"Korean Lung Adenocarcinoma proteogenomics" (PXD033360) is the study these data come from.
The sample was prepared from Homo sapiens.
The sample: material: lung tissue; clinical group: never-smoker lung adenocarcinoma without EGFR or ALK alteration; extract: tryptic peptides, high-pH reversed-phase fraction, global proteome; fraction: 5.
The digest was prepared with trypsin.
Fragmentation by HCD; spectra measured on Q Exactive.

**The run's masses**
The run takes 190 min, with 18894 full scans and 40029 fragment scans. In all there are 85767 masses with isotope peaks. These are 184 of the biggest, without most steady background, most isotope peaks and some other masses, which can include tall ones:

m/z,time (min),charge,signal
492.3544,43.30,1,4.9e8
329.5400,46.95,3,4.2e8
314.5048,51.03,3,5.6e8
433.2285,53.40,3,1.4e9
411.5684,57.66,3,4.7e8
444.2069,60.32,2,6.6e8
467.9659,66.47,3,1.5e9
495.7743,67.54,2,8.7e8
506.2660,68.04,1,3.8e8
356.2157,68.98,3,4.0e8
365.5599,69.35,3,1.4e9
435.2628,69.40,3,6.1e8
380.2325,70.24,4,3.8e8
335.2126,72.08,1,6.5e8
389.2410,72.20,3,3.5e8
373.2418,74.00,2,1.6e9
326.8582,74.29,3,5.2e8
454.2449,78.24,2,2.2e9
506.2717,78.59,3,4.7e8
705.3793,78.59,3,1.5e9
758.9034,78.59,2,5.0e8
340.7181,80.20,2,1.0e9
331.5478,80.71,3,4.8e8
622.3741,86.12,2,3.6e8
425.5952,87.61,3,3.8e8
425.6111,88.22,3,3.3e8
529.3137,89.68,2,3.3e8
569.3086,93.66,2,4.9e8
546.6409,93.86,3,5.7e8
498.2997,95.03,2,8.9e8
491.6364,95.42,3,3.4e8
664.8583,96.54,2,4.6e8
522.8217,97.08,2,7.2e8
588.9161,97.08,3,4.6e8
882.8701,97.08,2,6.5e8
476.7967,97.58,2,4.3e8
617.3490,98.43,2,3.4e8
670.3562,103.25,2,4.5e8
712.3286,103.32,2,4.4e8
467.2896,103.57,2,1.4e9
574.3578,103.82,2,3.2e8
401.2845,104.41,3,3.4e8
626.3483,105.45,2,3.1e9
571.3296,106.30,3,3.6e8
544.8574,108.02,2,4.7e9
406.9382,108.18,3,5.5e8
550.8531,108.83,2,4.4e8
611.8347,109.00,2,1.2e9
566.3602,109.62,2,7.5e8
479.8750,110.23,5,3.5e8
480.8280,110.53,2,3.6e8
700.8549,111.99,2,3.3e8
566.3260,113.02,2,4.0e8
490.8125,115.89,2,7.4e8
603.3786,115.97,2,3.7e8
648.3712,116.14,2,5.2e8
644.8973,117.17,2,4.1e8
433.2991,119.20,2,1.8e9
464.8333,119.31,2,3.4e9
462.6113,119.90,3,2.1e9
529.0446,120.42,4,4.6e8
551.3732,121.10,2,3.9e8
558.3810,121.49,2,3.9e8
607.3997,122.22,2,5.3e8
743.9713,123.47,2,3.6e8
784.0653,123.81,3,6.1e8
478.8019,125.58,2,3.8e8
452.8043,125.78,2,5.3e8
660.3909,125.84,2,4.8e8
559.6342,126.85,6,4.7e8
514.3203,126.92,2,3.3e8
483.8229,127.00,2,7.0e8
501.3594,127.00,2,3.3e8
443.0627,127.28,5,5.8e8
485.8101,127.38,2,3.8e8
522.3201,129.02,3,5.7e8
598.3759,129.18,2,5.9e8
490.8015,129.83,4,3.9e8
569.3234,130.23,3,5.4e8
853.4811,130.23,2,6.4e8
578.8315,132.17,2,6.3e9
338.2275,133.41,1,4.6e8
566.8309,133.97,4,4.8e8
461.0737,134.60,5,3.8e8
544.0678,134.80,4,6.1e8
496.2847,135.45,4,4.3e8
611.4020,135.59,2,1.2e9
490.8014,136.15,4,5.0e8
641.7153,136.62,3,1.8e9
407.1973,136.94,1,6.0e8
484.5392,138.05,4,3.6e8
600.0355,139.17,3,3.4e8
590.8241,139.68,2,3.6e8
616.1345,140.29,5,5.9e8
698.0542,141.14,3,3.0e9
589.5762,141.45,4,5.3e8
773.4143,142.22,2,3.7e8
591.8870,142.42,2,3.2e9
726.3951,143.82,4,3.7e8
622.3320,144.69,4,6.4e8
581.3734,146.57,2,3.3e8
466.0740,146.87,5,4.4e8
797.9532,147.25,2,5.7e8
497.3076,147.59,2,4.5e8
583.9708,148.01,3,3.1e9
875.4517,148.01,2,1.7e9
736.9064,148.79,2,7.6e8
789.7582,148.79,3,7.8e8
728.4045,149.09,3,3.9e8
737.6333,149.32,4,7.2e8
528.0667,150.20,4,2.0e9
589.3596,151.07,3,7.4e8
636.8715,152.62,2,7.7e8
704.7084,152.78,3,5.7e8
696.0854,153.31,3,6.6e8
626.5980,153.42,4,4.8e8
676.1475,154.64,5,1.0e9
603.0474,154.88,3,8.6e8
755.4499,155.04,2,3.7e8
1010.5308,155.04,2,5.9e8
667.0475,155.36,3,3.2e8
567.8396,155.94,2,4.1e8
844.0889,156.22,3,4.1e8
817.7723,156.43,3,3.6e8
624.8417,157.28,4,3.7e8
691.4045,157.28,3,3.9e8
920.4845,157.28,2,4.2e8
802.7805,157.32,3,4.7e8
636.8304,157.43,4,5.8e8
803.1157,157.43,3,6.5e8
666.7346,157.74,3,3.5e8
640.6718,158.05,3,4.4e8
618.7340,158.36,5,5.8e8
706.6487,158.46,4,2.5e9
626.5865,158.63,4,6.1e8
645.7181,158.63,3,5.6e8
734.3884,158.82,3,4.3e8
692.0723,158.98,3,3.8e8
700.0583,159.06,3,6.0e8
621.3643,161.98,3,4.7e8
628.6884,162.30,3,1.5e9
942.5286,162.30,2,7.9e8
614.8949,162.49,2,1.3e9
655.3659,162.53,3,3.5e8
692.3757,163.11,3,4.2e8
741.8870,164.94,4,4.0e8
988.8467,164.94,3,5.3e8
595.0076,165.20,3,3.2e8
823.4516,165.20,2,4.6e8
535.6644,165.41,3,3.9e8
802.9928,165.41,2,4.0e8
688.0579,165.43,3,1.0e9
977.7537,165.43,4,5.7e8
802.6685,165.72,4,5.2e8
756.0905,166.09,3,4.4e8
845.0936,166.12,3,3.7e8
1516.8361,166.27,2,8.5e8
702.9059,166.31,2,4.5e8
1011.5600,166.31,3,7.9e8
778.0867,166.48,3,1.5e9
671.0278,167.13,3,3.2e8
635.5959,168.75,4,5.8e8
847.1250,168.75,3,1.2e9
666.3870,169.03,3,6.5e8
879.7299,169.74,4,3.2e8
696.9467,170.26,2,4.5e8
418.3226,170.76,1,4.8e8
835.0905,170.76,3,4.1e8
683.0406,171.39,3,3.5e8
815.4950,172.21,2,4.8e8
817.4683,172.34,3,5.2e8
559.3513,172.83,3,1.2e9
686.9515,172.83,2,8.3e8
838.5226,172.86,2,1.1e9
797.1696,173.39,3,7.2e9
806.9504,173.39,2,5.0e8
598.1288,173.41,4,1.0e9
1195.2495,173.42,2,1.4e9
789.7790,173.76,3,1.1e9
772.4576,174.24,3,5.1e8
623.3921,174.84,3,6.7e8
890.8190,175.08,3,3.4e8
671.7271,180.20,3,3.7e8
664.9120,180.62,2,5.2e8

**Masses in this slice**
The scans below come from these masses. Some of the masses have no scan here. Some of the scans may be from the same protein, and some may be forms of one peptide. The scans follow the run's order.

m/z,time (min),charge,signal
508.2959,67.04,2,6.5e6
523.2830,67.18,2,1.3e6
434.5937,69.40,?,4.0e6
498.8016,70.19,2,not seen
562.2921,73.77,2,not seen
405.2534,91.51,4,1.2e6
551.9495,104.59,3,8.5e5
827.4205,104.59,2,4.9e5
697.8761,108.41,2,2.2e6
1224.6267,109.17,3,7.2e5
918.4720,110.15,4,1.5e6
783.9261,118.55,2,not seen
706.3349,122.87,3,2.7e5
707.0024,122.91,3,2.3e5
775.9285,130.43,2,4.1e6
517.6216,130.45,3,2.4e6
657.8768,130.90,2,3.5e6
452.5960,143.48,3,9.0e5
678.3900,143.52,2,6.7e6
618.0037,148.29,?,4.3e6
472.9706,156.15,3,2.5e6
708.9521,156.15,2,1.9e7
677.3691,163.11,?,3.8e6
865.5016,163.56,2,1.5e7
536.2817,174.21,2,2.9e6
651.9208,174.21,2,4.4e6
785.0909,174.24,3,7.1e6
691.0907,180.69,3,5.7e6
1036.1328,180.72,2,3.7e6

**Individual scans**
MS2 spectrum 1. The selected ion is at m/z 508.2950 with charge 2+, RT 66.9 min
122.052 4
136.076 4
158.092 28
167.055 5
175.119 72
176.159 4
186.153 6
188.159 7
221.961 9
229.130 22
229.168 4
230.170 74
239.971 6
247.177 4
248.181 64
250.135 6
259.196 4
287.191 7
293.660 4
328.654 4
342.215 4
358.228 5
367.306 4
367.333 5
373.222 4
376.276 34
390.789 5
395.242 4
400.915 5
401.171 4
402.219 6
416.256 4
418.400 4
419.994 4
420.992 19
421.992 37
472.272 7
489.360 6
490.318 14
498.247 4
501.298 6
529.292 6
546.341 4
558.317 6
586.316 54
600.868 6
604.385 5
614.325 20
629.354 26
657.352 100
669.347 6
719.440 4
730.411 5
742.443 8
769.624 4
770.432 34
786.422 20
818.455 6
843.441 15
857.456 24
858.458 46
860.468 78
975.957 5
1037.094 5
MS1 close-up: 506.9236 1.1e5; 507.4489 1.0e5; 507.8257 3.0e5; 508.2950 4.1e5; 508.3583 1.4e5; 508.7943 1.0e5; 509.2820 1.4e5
Assignment: [+229.1629]-GAGGGGALAR
Est. probability: 99%
Fragment annotation:
y1-NH3 158.09
y1 175.12
y2-NH3 229.13
whole tag 230.17
a1 259.20
b1 287.19
y3-NH3 342.22
b2 358.23
b4 472.27
a5 501.30
b5 529.29
a6 558.32
b6 586.32
a7 629.35
b7 657.35
a8 742.44
b8 770.43

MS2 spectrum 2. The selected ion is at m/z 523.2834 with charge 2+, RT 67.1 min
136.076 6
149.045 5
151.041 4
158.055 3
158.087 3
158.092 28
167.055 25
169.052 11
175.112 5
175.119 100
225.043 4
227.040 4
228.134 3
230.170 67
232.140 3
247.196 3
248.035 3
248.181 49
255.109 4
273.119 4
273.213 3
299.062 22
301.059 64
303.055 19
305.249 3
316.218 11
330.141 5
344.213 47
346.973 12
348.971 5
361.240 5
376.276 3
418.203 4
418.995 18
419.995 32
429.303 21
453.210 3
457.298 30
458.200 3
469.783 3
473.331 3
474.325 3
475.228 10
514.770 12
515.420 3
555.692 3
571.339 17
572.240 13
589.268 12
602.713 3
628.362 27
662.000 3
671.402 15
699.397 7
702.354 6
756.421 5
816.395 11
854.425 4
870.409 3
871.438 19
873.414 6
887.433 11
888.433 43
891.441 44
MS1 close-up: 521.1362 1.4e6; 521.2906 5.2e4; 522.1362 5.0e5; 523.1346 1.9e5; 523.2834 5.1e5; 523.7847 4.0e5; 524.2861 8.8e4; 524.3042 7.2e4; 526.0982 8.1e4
Assignment: [+229.1629]-NLNGAGDR
Est. probability: 99%
Fragment annotation:
y1-NH3 158.09
y1 175.12
int. LN 228.13
whole tag 230.17
y2-NH3 273.12
a1 316.22
y3-NH3 330.14
b1 344.21
y4 418.20
a2 429.30
b2 457.30
y5-NH3 458.20
y5 475.23
prec-NH3 2+ 514.77
b3 571.34
y6-NH3 572.24
y6 589.27
b4 628.36
a5 671.40
b5 699.40
y7 702.35
b6 756.42
b7-NH3 854.43
b7 871.44

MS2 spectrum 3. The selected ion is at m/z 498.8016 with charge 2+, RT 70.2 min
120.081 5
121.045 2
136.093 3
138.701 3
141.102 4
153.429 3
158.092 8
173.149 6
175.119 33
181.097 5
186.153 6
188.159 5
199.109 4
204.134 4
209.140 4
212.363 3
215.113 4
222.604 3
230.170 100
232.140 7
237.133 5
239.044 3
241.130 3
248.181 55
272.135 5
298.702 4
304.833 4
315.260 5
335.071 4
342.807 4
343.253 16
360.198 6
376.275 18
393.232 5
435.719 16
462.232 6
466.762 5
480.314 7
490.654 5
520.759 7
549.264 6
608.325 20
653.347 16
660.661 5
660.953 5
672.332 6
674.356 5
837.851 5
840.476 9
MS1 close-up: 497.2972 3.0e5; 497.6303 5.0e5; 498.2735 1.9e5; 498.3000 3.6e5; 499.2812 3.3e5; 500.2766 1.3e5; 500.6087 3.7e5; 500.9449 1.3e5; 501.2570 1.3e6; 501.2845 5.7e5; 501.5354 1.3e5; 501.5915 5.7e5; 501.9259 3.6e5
Assignment: [+229.1629]-LHVGAGGR selected as M+1
Est. probability: 99%
Fragment annotation:
y1-NH3 158.09
y1 175.12
y2-NH3 215.11
whole tag 230.17
y2 232.14
y3-NH3 272.14
a1 315.26
b1 343.25
y4 360.20
b2 480.31
y7 653.35

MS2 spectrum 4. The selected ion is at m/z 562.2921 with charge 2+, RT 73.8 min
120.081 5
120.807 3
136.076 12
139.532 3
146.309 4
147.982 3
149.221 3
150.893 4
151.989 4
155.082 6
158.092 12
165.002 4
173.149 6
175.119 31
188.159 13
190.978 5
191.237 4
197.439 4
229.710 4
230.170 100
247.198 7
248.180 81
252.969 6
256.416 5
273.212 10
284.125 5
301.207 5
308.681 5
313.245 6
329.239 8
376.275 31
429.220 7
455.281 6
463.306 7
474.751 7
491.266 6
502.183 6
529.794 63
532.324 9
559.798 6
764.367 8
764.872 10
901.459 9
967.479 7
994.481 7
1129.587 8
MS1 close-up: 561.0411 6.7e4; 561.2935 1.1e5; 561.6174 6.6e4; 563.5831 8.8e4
Assignment: no peptide assigned

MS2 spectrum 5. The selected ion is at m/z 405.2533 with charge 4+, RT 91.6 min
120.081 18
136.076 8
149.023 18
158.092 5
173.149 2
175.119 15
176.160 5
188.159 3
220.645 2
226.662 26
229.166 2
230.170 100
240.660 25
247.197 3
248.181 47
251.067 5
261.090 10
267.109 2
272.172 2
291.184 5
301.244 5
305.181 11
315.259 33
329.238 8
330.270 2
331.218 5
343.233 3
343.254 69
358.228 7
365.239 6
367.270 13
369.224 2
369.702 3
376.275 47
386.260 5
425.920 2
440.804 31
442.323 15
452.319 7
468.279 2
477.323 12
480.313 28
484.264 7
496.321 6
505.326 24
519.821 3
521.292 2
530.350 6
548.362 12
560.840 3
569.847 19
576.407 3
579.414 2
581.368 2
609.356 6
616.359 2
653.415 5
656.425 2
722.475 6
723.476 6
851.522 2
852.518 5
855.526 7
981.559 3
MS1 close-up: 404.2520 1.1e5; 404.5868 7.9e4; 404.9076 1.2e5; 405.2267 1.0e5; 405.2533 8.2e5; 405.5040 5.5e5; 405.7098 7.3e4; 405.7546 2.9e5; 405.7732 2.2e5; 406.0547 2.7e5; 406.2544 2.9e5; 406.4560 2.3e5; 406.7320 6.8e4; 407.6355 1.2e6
Assignment: [+229.1629]-IHEEFK[+229.1629]K[+229.1629]
Est. probability: 99%
Fragment annotation:
imm. F 120.08
whole tag 230.17
b2 2+ 240.66
int. HE 267.11
b3 2+ 305.18
a1 315.26
b1 343.25
y2 2+ 367.27
b4 2+ 369.70
y1 376.28
y6 3+ 425.92
y3 2+ 440.80
a2 452.32
b2 480.31
y4-H2O 2+ 496.32
y4 2+ 505.33
y5-H2O 2+ 560.84
y5 2+ 569.85
b3 609.36

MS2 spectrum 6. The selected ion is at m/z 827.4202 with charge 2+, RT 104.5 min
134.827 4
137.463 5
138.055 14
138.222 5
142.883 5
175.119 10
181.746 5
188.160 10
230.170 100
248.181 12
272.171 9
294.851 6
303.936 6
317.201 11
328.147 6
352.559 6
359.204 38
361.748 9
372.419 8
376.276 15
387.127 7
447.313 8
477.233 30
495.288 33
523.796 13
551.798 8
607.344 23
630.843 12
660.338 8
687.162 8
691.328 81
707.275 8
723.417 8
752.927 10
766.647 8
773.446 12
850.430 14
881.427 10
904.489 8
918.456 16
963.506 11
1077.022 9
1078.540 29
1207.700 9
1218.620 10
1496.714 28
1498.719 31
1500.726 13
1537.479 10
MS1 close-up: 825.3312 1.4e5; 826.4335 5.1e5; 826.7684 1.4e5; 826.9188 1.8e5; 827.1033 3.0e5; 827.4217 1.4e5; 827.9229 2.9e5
Assignment: [+229.1629]-SC[+57.0215]VDLNEC[+57.0215]AK[+229.1629]
Est. probability: 99%
Fragment annotation:
whole tag 230.17
b1 317.20
y1 376.28
y2 447.31
b2 477.23
y3 607.34
b4 691.33
y5 850.43
b6 918.46
y6 963.51
y7 1078.54

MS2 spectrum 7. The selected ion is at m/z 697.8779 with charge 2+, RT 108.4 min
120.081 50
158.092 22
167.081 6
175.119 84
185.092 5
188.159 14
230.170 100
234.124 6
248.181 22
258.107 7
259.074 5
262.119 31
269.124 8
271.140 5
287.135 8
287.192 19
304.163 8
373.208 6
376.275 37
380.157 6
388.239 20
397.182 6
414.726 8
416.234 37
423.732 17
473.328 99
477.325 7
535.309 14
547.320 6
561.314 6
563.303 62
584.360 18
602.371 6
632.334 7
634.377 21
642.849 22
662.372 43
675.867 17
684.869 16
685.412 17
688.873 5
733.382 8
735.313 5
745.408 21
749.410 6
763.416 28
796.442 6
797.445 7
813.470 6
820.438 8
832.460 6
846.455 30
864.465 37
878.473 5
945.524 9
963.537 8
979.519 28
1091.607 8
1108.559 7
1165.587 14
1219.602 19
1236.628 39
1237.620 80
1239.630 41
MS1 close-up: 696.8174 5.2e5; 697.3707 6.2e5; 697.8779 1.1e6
Assignment: [+229.1629]-GEFVTTVQQ[+0.9840]R
Est. probability: 99%
Fragment annotation:
imm. F 120.08
y1-NH3 158.09
y1 175.12
whole tag 230.17
int. QQ[+0.9840] 258.11
y2-NH3 287.14
b1 287.19
y2 304.16
a2 388.24
b2 416.23
a3 535.31
b3 563.30
y5 632.33
a4 634.38
b4 662.37
prec-H2O 2+ 688.87
y6 733.38
b5-H2O 745.41
b5 763.42
y7 832.46
b6-H2O 846.46
b6 864.47
b7-H2O 945.52
b7 963.54
y8 979.52
b8 1091.61
y9 1108.56

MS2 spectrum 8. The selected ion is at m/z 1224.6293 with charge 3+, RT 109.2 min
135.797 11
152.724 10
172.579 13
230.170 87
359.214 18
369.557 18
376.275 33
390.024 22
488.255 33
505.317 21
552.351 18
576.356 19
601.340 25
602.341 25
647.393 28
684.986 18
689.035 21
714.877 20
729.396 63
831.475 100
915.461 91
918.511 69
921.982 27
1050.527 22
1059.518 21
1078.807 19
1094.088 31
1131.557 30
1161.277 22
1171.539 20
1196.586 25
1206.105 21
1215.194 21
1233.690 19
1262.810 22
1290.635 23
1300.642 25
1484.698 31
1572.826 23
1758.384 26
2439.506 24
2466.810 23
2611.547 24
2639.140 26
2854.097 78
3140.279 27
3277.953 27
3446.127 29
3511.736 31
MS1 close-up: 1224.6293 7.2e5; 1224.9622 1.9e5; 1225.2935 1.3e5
Assignment: [+229.1629]-EELQAN[+0.9840]GSAPAADK[+229.1629]EEPAAAGSGAASPSAAEK[+229.1629] selected as M+1
Est. probability: 90%
Fragment annotation:
whole tag 230.17
b1 359.21
y1 376.28
b2 488.26
y2 505.32
y3 576.36
b3 601.34
b3 M+1 602.34
y4 647.39
b4 729.40
y6 831.48
b6 915.46
y7 918.51
b16 2+ 1050.53
b8 1059.52
y19 2+ 1094.09
b13 1484.70

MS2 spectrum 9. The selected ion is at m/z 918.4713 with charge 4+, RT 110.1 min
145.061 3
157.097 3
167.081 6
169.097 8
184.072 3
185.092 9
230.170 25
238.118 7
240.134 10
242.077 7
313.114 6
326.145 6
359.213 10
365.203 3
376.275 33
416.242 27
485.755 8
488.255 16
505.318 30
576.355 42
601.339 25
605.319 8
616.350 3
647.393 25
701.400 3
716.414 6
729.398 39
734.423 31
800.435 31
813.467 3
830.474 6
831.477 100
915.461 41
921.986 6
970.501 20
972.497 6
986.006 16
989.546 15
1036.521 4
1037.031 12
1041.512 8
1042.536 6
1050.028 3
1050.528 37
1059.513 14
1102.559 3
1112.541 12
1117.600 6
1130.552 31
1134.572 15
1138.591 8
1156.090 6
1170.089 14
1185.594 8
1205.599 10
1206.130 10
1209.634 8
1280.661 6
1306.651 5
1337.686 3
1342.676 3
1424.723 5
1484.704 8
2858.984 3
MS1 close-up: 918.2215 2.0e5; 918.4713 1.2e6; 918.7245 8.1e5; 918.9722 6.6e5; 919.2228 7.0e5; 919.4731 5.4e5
Assignment: [+229.1629]-EELQAN[+0.9840]GSAPAADK[+229.1629]EEPAAAGSGAASPSAAEK[+229.1629]
Est. probability: 99%
Fragment annotation:
int. GS 145.06
int. SP-CO 157.10
int. SP-H2O 167.08
int. AP 169.10
int. SP 185.09
whole tag 230.17
int. APA 240.13
b1 359.21
y1 376.28
y6 2+ 416.24
b2 488.26
y2 505.32
y3 576.36
b3 601.34
int. K[+229.1629]EE 616.35
y4 647.39
a4 701.40
y5-H2O 716.41
b4 729.40
y5 734.42
b5 800.44
y6-H2O 813.47
y6 831.48
b6 915.46
b15 2+ 986.01
y8 989.55
b8-H2O 1041.51
b16 2+ 1050.53
b8 1059.51
a9 1102.56
b9-H2O 1112.54
y10 1117.60
b9 1130.55
b18 2+ 1134.57
b19 2+ 1170.09
b20 2+ 1205.60
b13 1484.70

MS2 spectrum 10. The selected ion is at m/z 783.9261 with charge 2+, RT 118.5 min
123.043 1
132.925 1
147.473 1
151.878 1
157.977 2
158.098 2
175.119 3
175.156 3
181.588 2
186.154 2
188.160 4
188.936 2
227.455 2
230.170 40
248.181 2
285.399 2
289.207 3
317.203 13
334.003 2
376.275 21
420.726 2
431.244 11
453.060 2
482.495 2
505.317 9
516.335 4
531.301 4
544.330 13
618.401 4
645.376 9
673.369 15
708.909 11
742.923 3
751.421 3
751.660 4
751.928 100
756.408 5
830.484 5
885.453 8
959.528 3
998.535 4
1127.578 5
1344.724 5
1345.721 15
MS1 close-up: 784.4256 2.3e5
Assignment: [+229.1629]-SNLEM[+15.9949]EIEK[+229.1629]
Est. probability: 99%
Fragment annotation:
whole tag 230.17
a1 289.21
b1 317.20
y1 376.28
b2 431.24
y2 505.32
a3 516.34
b3 544.33
y3 618.40
a4 645.38
b4 673.37
prec-CH4SO 2+ 751.93
b5-CH4SO 756.41
y5-CH4SO 830.48
b6-CH4SO 885.45
y6-CH4SO 959.53
b7-CH4SO 998.54
b8-CH4SO 1127.58

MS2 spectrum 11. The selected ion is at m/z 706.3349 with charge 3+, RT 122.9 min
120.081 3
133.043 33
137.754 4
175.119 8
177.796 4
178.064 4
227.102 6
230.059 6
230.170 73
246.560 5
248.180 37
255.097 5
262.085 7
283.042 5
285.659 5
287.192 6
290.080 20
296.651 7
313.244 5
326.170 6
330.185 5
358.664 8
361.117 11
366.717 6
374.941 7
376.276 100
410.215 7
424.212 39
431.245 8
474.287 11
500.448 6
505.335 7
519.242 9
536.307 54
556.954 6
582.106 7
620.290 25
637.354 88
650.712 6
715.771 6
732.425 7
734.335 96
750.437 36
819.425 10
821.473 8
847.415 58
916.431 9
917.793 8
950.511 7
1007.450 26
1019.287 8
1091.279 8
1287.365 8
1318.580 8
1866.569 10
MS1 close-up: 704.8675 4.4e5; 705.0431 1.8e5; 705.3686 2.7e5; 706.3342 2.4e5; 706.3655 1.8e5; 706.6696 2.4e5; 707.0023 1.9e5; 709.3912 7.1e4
Assignment: [+229.1629]-EC[+57.0215]TNLC[+57.0215]C[+57.0215]EALTC[+57.0215]K[+229.1629]
Est. probability: 99%
Fragment annotation:
imm. C(cam) 133.04
whole tag 230.17
int. C[+57.0215]T 262.09
int. C[+57.0215]E 290.08
int. C[+57.0215]EA 361.12
y4-H2O 2+ 366.72
y1 376.28
b2 519.24
y2 536.31
b3 620.29
y3 637.35
y4-H2O 732.43
b4 734.34
y4 750.44
a5 819.43
y5 821.47
b5 847.42
y6 950.51
b6 1007.45

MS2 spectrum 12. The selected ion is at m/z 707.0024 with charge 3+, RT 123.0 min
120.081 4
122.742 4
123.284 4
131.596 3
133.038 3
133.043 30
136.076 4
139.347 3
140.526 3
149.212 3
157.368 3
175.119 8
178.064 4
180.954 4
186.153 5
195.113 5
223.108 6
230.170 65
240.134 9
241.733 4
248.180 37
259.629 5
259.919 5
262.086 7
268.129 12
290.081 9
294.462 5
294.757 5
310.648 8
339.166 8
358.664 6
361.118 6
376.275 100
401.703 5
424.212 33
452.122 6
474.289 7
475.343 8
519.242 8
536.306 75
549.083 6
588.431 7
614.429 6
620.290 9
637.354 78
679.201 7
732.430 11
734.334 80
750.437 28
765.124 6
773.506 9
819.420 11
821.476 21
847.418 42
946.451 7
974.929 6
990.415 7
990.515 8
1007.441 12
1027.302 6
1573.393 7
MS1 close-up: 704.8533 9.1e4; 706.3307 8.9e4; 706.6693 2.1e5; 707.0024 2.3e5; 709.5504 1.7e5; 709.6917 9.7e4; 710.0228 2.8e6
Assignment: [+229.1629]-EC[+57.0215]TNLC[+57.0215]C[+57.0215]EALTC[+57.0215]K[+229.1629] selected as M+2
Est. probability: 99%
Fragment annotation:
imm. C(cam) 133.04
whole tag 230.17
int. C[+57.0215]T 262.09
int. C[+57.0215]E 290.08
int. C[+57.0215]EA 361.12
y1 376.28
b2 519.24
y2 536.31
b3 620.29
y3 637.35
y4-H2O 732.43
b4 734.33
y4 750.44
a5 819.42
y5 821.48
b5 847.42
b6-NH3 990.42
b6 1007.44

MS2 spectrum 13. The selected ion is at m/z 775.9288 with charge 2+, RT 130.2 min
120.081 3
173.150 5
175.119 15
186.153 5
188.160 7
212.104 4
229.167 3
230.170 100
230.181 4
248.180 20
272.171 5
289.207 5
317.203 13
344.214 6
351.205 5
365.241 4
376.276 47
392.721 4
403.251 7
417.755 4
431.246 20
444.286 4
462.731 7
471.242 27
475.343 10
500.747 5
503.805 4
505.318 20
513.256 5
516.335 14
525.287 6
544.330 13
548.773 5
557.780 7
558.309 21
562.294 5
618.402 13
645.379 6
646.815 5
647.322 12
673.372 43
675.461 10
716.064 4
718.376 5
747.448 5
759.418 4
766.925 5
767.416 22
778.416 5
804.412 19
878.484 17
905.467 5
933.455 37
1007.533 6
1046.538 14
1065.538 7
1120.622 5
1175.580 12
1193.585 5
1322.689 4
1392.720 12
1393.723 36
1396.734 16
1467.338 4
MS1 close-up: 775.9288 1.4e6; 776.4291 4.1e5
Against scan 10, the neutral mass is about 15.99 Da lighter. Shared peaks include scan 10's b1, b2, b3, b4, y1, y2 and y3.
Assignment: [+229.1629]-SNLEMEIEK[+229.1629]
Est. probability: 99%
Fragment annotation:
whole tag 230.17
a1 289.21
b1 317.20
y1 376.28
a2 403.25
b2 431.25
y2 505.32
a3 516.34
b3 544.33
y3 618.40
a4 645.38
b4 673.37
y4 747.45
prec-H2O 2+ 766.93
prec-NH3 2+ 767.42
b5 804.41
y5 878.48
b6 933.46
y6 1007.53
b7 1046.54
y7 1120.62
b8 1175.58

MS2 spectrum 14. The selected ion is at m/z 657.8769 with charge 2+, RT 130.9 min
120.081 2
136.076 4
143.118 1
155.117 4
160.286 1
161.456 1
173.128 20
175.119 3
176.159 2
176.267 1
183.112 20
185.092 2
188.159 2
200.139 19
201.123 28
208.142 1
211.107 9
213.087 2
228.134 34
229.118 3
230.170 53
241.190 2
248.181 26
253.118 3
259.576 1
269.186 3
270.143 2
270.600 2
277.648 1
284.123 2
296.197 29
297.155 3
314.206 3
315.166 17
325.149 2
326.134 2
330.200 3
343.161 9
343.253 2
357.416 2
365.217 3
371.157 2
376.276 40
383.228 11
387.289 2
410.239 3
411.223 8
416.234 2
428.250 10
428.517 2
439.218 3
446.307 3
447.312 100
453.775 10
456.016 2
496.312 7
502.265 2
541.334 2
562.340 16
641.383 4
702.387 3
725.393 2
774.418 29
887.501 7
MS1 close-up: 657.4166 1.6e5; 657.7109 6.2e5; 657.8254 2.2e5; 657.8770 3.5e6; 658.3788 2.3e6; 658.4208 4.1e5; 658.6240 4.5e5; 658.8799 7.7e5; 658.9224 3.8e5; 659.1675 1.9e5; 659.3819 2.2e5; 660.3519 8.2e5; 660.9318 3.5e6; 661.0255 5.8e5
Assignment: LSLNIDPDAK[+229.1629]
Est. probability: 99%
Fragment annotation:
a2 173.13
b2-H2O 183.11
int. DP-CO 185.09
int. LN-CO 200.14
b2 201.12
int. DP 213.09
int. LN 228.13
int. ID 229.12
whole tag 230.17
int. PDA 284.12
b3-H2O 296.20
int. SLN-H2O 297.16
b3 314.21
int. SLN 315.17
int. NID 343.16
y1 376.28
b4-H2O 410.24
b4-NH3 411.22
b4 428.25
y2 447.31
b5 541.33
y3 562.34
y4-H2O 641.38
y5 774.42
y6 887.50

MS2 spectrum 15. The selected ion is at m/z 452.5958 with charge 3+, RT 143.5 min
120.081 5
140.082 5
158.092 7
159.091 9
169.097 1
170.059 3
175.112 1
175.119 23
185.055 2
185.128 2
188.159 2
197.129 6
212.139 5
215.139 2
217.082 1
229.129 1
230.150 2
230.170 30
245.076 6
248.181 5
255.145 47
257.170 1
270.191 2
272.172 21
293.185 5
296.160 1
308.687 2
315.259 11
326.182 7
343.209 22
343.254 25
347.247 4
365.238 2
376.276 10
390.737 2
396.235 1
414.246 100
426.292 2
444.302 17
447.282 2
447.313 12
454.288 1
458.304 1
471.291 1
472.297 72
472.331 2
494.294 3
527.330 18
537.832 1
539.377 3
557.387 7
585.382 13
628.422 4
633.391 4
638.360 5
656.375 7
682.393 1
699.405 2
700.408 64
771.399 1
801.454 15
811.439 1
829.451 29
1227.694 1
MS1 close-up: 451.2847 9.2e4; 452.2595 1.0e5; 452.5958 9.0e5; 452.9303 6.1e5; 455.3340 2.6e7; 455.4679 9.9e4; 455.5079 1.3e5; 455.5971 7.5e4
Assignment: [+229.1629]-LEIDEIAAPR
Est. probability: 99%
Fragment annotation:
y1-NH3 158.09
int. AP 169.10
y1 175.12
int. IA 185.13
int. DE-CO 217.08
whole tag 230.17
int. DE 245.08
y2-NH3 255.15
y2 272.17
a1 315.26
y3-NH3 326.18
y3 343.21
b1 343.25
y4-H2O 396.24
y4 414.25
a2 444.30
b2-H2O 454.29
b2 472.30
y5 527.33
a3 557.39
b3 585.38
y6-H2O 638.36
y6 656.38
b4-H2O 682.39
b4 700.41
y7 771.40
a5 801.45
b5-H2O 811.44
b5 829.45

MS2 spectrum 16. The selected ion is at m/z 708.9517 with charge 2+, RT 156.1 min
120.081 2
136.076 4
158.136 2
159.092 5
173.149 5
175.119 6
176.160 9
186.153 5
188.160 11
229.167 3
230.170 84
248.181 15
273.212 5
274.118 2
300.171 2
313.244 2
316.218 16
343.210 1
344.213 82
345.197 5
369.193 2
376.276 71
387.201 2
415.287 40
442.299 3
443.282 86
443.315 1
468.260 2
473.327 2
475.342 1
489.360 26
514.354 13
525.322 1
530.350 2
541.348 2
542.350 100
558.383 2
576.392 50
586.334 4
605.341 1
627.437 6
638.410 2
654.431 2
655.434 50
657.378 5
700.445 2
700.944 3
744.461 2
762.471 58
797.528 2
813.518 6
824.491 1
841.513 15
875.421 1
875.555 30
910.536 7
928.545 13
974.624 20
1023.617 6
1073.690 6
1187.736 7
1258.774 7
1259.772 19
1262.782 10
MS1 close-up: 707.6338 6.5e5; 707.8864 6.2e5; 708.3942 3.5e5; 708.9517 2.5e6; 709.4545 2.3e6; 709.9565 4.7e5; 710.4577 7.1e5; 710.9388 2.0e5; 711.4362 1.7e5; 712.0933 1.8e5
Assignment: [+229.1629]-NVVIWSIK[+229.1629]
Est. probability: 99%
Fragment annotation:
imm. W 159.09
whole tag 230.17
int. WS 274.12
int. IW 300.17
a1 316.22
b1 344.21
int. IWS-H2O 369.19
y1 376.28
int. IWS 387.20
a2 415.29
b2 443.28
y2 489.36
a3 514.35
b3-NH3 525.32
b3 542.35
y3-H2O 558.38
y3 576.39
a4 627.44
b4-NH3 638.41
b4 655.43
prec-NH3 2+ 700.45
y4-H2O 744.46
y4 762.47
a5 813.52
b5-NH3 824.49
b5 841.51
y5 875.56
b6-H2O 910.54
b6 928.55
y6 974.62
b7-H2O 1023.62
y7 1073.69

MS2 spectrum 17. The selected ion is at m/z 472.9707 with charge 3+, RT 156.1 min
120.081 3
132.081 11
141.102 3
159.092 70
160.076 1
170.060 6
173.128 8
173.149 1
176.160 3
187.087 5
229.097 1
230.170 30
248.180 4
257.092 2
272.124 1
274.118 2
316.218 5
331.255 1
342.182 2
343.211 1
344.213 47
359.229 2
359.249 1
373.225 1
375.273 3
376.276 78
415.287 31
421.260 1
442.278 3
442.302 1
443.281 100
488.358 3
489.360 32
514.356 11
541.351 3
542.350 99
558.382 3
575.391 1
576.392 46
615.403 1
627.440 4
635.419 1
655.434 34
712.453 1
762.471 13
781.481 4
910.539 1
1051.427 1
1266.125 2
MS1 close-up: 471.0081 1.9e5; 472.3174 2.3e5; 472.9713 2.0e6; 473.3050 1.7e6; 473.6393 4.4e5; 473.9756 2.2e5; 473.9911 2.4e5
Same neutral mass as scan 16, at another charge and at about the same time. The peaks in common include scan 16's b1, b2, b3, b4, y1, y2, y3 and y4.
Assignment: [+229.1629]-NVVIWSIK[+229.1629]
Est. probability: 99%
Fragment annotation:
imm. W 159.09
whole tag 230.17
int. WS 274.12
a1 316.22
b1 344.21
y1-NH3 359.25
y4-NH3 2+ 373.23
y1 376.28
a2 415.29
b2 443.28
y2 489.36
a3 514.36
b3 542.35
y3-H2O 558.38
y3 576.39
a4 627.44
b4 655.43
y4 762.47
b6-H2O 910.54

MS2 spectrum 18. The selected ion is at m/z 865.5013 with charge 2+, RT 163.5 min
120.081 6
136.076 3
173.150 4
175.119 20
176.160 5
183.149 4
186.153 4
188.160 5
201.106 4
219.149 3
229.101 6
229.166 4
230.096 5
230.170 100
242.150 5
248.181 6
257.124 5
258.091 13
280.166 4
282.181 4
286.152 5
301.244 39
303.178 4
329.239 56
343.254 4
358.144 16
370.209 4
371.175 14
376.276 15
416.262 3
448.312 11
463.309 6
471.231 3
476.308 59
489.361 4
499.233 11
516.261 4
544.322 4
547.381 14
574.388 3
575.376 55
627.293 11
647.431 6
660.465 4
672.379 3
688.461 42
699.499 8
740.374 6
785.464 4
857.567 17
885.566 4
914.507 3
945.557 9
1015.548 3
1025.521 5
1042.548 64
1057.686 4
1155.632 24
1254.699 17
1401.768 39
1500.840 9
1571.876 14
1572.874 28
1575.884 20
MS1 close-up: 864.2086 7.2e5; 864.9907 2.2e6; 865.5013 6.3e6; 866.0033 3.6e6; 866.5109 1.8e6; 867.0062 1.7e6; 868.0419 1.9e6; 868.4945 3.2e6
Assignment: [+229.1629]-VFVLPC[+57.0215]IQQIQR
Est. probability: 99%
Fragment annotation:
imm. F 120.08
y1 175.12
int. PC[+57.0215]-CO 230.10
whole tag 230.17
int. IQ 242.15
int. QQ 257.12
int. PC[+57.0215] 258.09
y2-NH3 286.15
a1 301.24
y2 303.18
b1 329.24
int. IQQ 370.21
int. LPC[+57.0215] 371.18
y3 416.26
a2 448.31
b2 476.31
int. PC[+57.0215]IQ 499.23
y4 544.32
a3 547.38
b3 575.38
int. PC[+57.0215]IQQ 627.29
a4 660.47
y5 672.38
b4 688.46
int. PC[+57.0215]IQQI 740.37
y6 785.46
y8-NH3 1025.52
y8 1042.55
y9 1155.63
y10 1254.70
y11 1401.77

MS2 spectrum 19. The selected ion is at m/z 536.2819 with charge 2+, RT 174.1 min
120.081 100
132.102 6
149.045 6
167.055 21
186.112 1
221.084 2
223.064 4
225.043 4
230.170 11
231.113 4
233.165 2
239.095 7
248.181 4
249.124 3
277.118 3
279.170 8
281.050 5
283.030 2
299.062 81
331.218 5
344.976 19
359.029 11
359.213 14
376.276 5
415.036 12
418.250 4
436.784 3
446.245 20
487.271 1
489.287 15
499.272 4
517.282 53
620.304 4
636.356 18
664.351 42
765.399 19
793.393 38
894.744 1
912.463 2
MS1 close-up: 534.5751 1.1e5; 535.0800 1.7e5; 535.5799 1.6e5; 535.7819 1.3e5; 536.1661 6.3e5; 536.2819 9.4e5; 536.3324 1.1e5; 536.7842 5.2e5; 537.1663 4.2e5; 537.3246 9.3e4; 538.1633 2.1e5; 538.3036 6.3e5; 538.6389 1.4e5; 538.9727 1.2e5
Assignment: [+229.1629]-ESAFEFL
Est. probability: 99%
Fragment annotation:
imm. F 120.08
y1 132.10
whole tag 230.17
int. FE-CO 249.12
int. FE 277.12
y2 279.17
a1 331.22
b1 359.21
a2 418.25
b2 446.25
a3 489.29
b3-H2O 499.27
b3 517.28
a4 636.36
b4 664.35
a5 765.40
b5 793.39

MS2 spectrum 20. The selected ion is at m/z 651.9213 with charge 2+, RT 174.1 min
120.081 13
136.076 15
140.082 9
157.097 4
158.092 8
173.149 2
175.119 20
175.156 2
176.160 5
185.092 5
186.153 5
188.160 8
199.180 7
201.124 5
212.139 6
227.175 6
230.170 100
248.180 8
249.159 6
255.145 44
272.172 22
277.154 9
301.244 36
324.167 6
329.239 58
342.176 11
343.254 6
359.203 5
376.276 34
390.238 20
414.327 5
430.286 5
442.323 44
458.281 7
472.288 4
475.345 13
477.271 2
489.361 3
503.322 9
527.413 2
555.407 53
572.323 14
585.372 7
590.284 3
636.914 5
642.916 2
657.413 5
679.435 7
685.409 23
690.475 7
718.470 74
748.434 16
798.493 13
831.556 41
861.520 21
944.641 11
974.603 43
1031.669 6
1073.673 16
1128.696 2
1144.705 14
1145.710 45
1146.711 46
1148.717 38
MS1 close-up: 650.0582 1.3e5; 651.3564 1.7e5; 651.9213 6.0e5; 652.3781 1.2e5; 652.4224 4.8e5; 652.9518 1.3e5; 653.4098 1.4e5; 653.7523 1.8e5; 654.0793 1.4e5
Assignment: [+229.1629]-VLLYLLSPR
Est. probability: 99%
Fragment annotation:
imm. Y 136.08
int. SP-CO 157.10
y1-NH3 158.09
y1 175.12
int. SP 185.09
int. LL-CO 199.18
int. LS 201.12
int. LL 227.18
whole tag 230.17
int. LY-CO 249.16
y2-NH3 255.15
y2 272.17
int. LY 277.15
a1 301.24
b1 329.24
y3-NH3 342.18
y3 359.20
int. LLY 390.24
a2 414.33
b2 442.32
y4 472.29
int. YLLS 477.27
int. LLYL 503.32
a3 527.41
b3 555.41
y5 585.37
prec-H2O 2+ 642.92
a4 690.48
b4 718.47
y6 748.43
b5 831.56
y7 861.52
b6 944.64
y8 974.60
b7 1031.67

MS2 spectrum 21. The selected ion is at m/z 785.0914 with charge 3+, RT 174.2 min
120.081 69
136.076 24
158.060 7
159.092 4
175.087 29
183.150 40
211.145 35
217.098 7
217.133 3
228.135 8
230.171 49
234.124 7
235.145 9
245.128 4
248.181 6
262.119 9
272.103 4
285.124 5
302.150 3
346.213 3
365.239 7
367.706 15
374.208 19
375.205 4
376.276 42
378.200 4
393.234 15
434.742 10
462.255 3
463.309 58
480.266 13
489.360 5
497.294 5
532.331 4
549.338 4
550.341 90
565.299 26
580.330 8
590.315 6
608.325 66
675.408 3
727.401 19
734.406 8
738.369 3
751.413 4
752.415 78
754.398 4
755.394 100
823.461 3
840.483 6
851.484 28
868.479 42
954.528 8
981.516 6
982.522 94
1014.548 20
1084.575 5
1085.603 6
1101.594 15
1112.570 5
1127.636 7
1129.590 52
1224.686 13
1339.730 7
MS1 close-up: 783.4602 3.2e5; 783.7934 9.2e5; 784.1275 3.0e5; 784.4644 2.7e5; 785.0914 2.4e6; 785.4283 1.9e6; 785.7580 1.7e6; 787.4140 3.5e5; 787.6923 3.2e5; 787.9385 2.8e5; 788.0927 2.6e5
Assignment: [+229.1629]-YSQFINFPIYVW[+15.9949]SSK[+229.1629]
Est. probability: 90%
Fragment annotation:
imm. F 120.08
imm. Y 136.08
imm. W 159.09
int. PI-CO 183.15
int. PI 211.15
int. FP-CO 217.13
int. IN 228.14
whole tag 230.17
int. NF-CO 234.12
int. FP 245.13
int. NF 262.12
int. VW[+15.9949] 302.15
a1 365.24
y4-H2O 2+ 367.71
int. PIY 374.21
int. FIN 375.21
y1 376.28
b1 393.23
b2-H2O 462.26
y2 463.31
b2 480.27
y3-H2O 532.33
y3 550.34
a3 580.33
b3-H2O 590.32
b3 608.33
a4 727.40
y4-H2O 734.41
b4-NH3 738.37
y4 752.42
b4 755.39
a5 840.48
y5 851.48
b5 868.48
a6 954.53
b6 982.52
y6 1014.55
a7 1101.59
b7-NH3 1112.57
y7 1127.64
b7 1129.59
y8 1224.69
b9 1339.73

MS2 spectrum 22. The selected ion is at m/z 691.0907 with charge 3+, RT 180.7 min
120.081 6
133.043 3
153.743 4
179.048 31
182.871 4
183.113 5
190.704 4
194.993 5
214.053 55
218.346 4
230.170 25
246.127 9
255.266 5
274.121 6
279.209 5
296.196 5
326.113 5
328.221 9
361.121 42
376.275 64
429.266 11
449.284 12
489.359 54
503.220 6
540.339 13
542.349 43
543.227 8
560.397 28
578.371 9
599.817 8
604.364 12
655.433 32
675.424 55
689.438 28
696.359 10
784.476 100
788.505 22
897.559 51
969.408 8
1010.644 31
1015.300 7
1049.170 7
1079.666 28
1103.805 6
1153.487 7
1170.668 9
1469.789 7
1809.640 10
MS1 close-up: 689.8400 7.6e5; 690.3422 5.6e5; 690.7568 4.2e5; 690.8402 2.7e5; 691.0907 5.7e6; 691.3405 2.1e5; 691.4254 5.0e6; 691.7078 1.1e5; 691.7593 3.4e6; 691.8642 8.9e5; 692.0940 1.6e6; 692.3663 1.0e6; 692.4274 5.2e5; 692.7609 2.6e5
Assignment: [+229.1629]-AQIIELLC[+57.0215]IVEALK[+229.1629]
Est. probability: 99%
Fragment annotation:
imm. C(cam) 133.04
whole tag 230.17
int. LC[+57.0215]-CO 246.13
int. LC[+57.0215] 274.12
y1 376.28
b2 429.27
y2 489.36
b3 542.35
y3 560.40
b4 655.43
y4 689.44
b5 784.48
y5 788.51
b6 897.56
b7 1010.64
b8 1170.67

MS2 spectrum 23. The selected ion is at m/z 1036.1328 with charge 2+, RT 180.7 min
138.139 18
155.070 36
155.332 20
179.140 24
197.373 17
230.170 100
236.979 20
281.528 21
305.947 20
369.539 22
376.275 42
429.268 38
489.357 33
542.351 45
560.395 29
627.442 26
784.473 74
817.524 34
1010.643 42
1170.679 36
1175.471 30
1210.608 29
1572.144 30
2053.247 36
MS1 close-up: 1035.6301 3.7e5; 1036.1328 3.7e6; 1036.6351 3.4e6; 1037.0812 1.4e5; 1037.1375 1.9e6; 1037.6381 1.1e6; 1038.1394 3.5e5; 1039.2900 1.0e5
The same neutral mass as scan 22, in a different charge state and at about the same time. Recurring here: that scan's b2, b3, b5, b7, b8, y1, y2 and y3.
Assignment: [+229.1629]-AQIIELLC[+57.0215]IVEALK[+229.1629]
Est. probability: 99%
Fragment annotation:
whole tag 230.17
y1 376.28
b2 429.27
y2 489.36
b3 542.35
y3 560.40
b5 784.47
b7 1010.64
b8 1170.68

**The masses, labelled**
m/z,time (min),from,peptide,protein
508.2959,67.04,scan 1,[+229.1629]-GAGGGGALAR,LTBP3
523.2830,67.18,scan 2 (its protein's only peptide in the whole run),[+229.1629]-NLNGAGDR,PATL1 (rests on one peptide)
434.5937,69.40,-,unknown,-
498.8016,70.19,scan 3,[+229.1629]-LHVGAGGR selected as M+1,LTBP3
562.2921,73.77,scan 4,unknown,-
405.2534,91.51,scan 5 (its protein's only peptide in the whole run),[+229.1629]-IHEEFK[+229.1629]K[+229.1629],MARVELD2 (rests on one peptide)
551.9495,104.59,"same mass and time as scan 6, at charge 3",[+229.1629]-SC[+57.0215]VDLNEC[+57.0215]AK[+229.1629],LTBP3
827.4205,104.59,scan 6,[+229.1629]-SC[+57.0215]VDLNEC[+57.0215]AK[+229.1629],LTBP3
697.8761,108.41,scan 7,[+229.1629]-GEFVTTVQQ[+0.9840]R,MDH1
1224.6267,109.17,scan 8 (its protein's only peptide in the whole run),[+229.1629]-EELQAN[+0.9840]GSAPAADK[+229.1629]EEPAAAGSGAASPSAAEK[+229.1629] selected as M+1,MARCKS (rests on one peptide)
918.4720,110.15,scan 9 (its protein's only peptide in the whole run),[+229.1629]-EELQAN[+0.9840]GSAPAADK[+229.1629]EEPAAAGSGAASPSAAEK[+229.1629],MARCKS (rests on one peptide)
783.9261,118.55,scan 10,[+229.1629]-SNLEM[+15.9949]EIEK[+229.1629],CD2AP
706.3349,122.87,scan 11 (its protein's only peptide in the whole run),[+229.1629]-EC[+57.0215]TNLC[+57.0215]C[+57.0215]EALTC[+57.0215]K[+229.1629],ADAMDEC1 (rests on one peptide)
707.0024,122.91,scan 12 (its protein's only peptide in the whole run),[+229.1629]-EC[+57.0215]TNLC[+57.0215]C[+57.0215]EALTC[+57.0215]K[+229.1629] selected as M+2,ADAMDEC1 (rests on one peptide)
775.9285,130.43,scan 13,[+229.1629]-SNLEMEIEK[+229.1629],CD2AP
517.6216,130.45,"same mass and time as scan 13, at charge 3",[+229.1629]-SNLEMEIEK[+229.1629],CD2AP
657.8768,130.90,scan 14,LSLNIDPDAK[+229.1629],HSP90B1
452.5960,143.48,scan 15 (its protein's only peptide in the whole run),[+229.1629]-LEIDEIAAPR,METTL14 (rests on one peptide)
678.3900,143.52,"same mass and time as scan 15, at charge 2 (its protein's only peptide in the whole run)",[+229.1629]-LEIDEIAAPR,METTL14 (rests on one peptide)
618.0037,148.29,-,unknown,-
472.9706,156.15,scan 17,[+229.1629]-NVVIWSIK[+229.1629],AP1M2
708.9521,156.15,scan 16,[+229.1629]-NVVIWSIK[+229.1629],AP1M2
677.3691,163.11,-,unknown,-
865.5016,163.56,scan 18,[+229.1629]-VFVLPC[+57.0215]IQQIQR,FLOT1
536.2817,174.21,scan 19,[+229.1629]-ESAFEFL,MDH1
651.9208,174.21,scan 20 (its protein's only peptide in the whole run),[+229.1629]-VLLYLLSPR,PUM3 (rests on one peptide)
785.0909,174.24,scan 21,[+229.1629]-YSQFINFPIYVW[+15.9949]SSK[+229.1629],HSP90B1
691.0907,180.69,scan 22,[+229.1629]-AQIIELLC[+57.0215]IVEALK[+229.1629],CD2AP
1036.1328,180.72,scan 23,[+229.1629]-AQIIELLC[+57.0215]IVEALK[+229.1629],CD2AP

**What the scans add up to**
- Scans 1, 3 and 6: 3 peptides of Latent-transforming growth factor beta-binding protein 3 (LTBP3, Q9NS15). These scans cover residues 50-59 and 649-666 of its 1303 residues.
- Scans 7 and 19: 2 peptides of Malate dehydrogenase, cytoplasmic (MDH1, P40925). These scans cover residues 221-230 and 325-331 of its 334 residues.
- Scans 10, 13, 22 and 23: 2 peptides of CD2-associated protein (CD2AP, Q9Y5K6). These scans cover residues 588-601 and 623-631 of its 639 residues.
- Scans 14 and 21: 2 peptides of Endoplasmin (HSP90B1, P14625). These scans cover residues 271-285 and 745-754 of its 803 residues.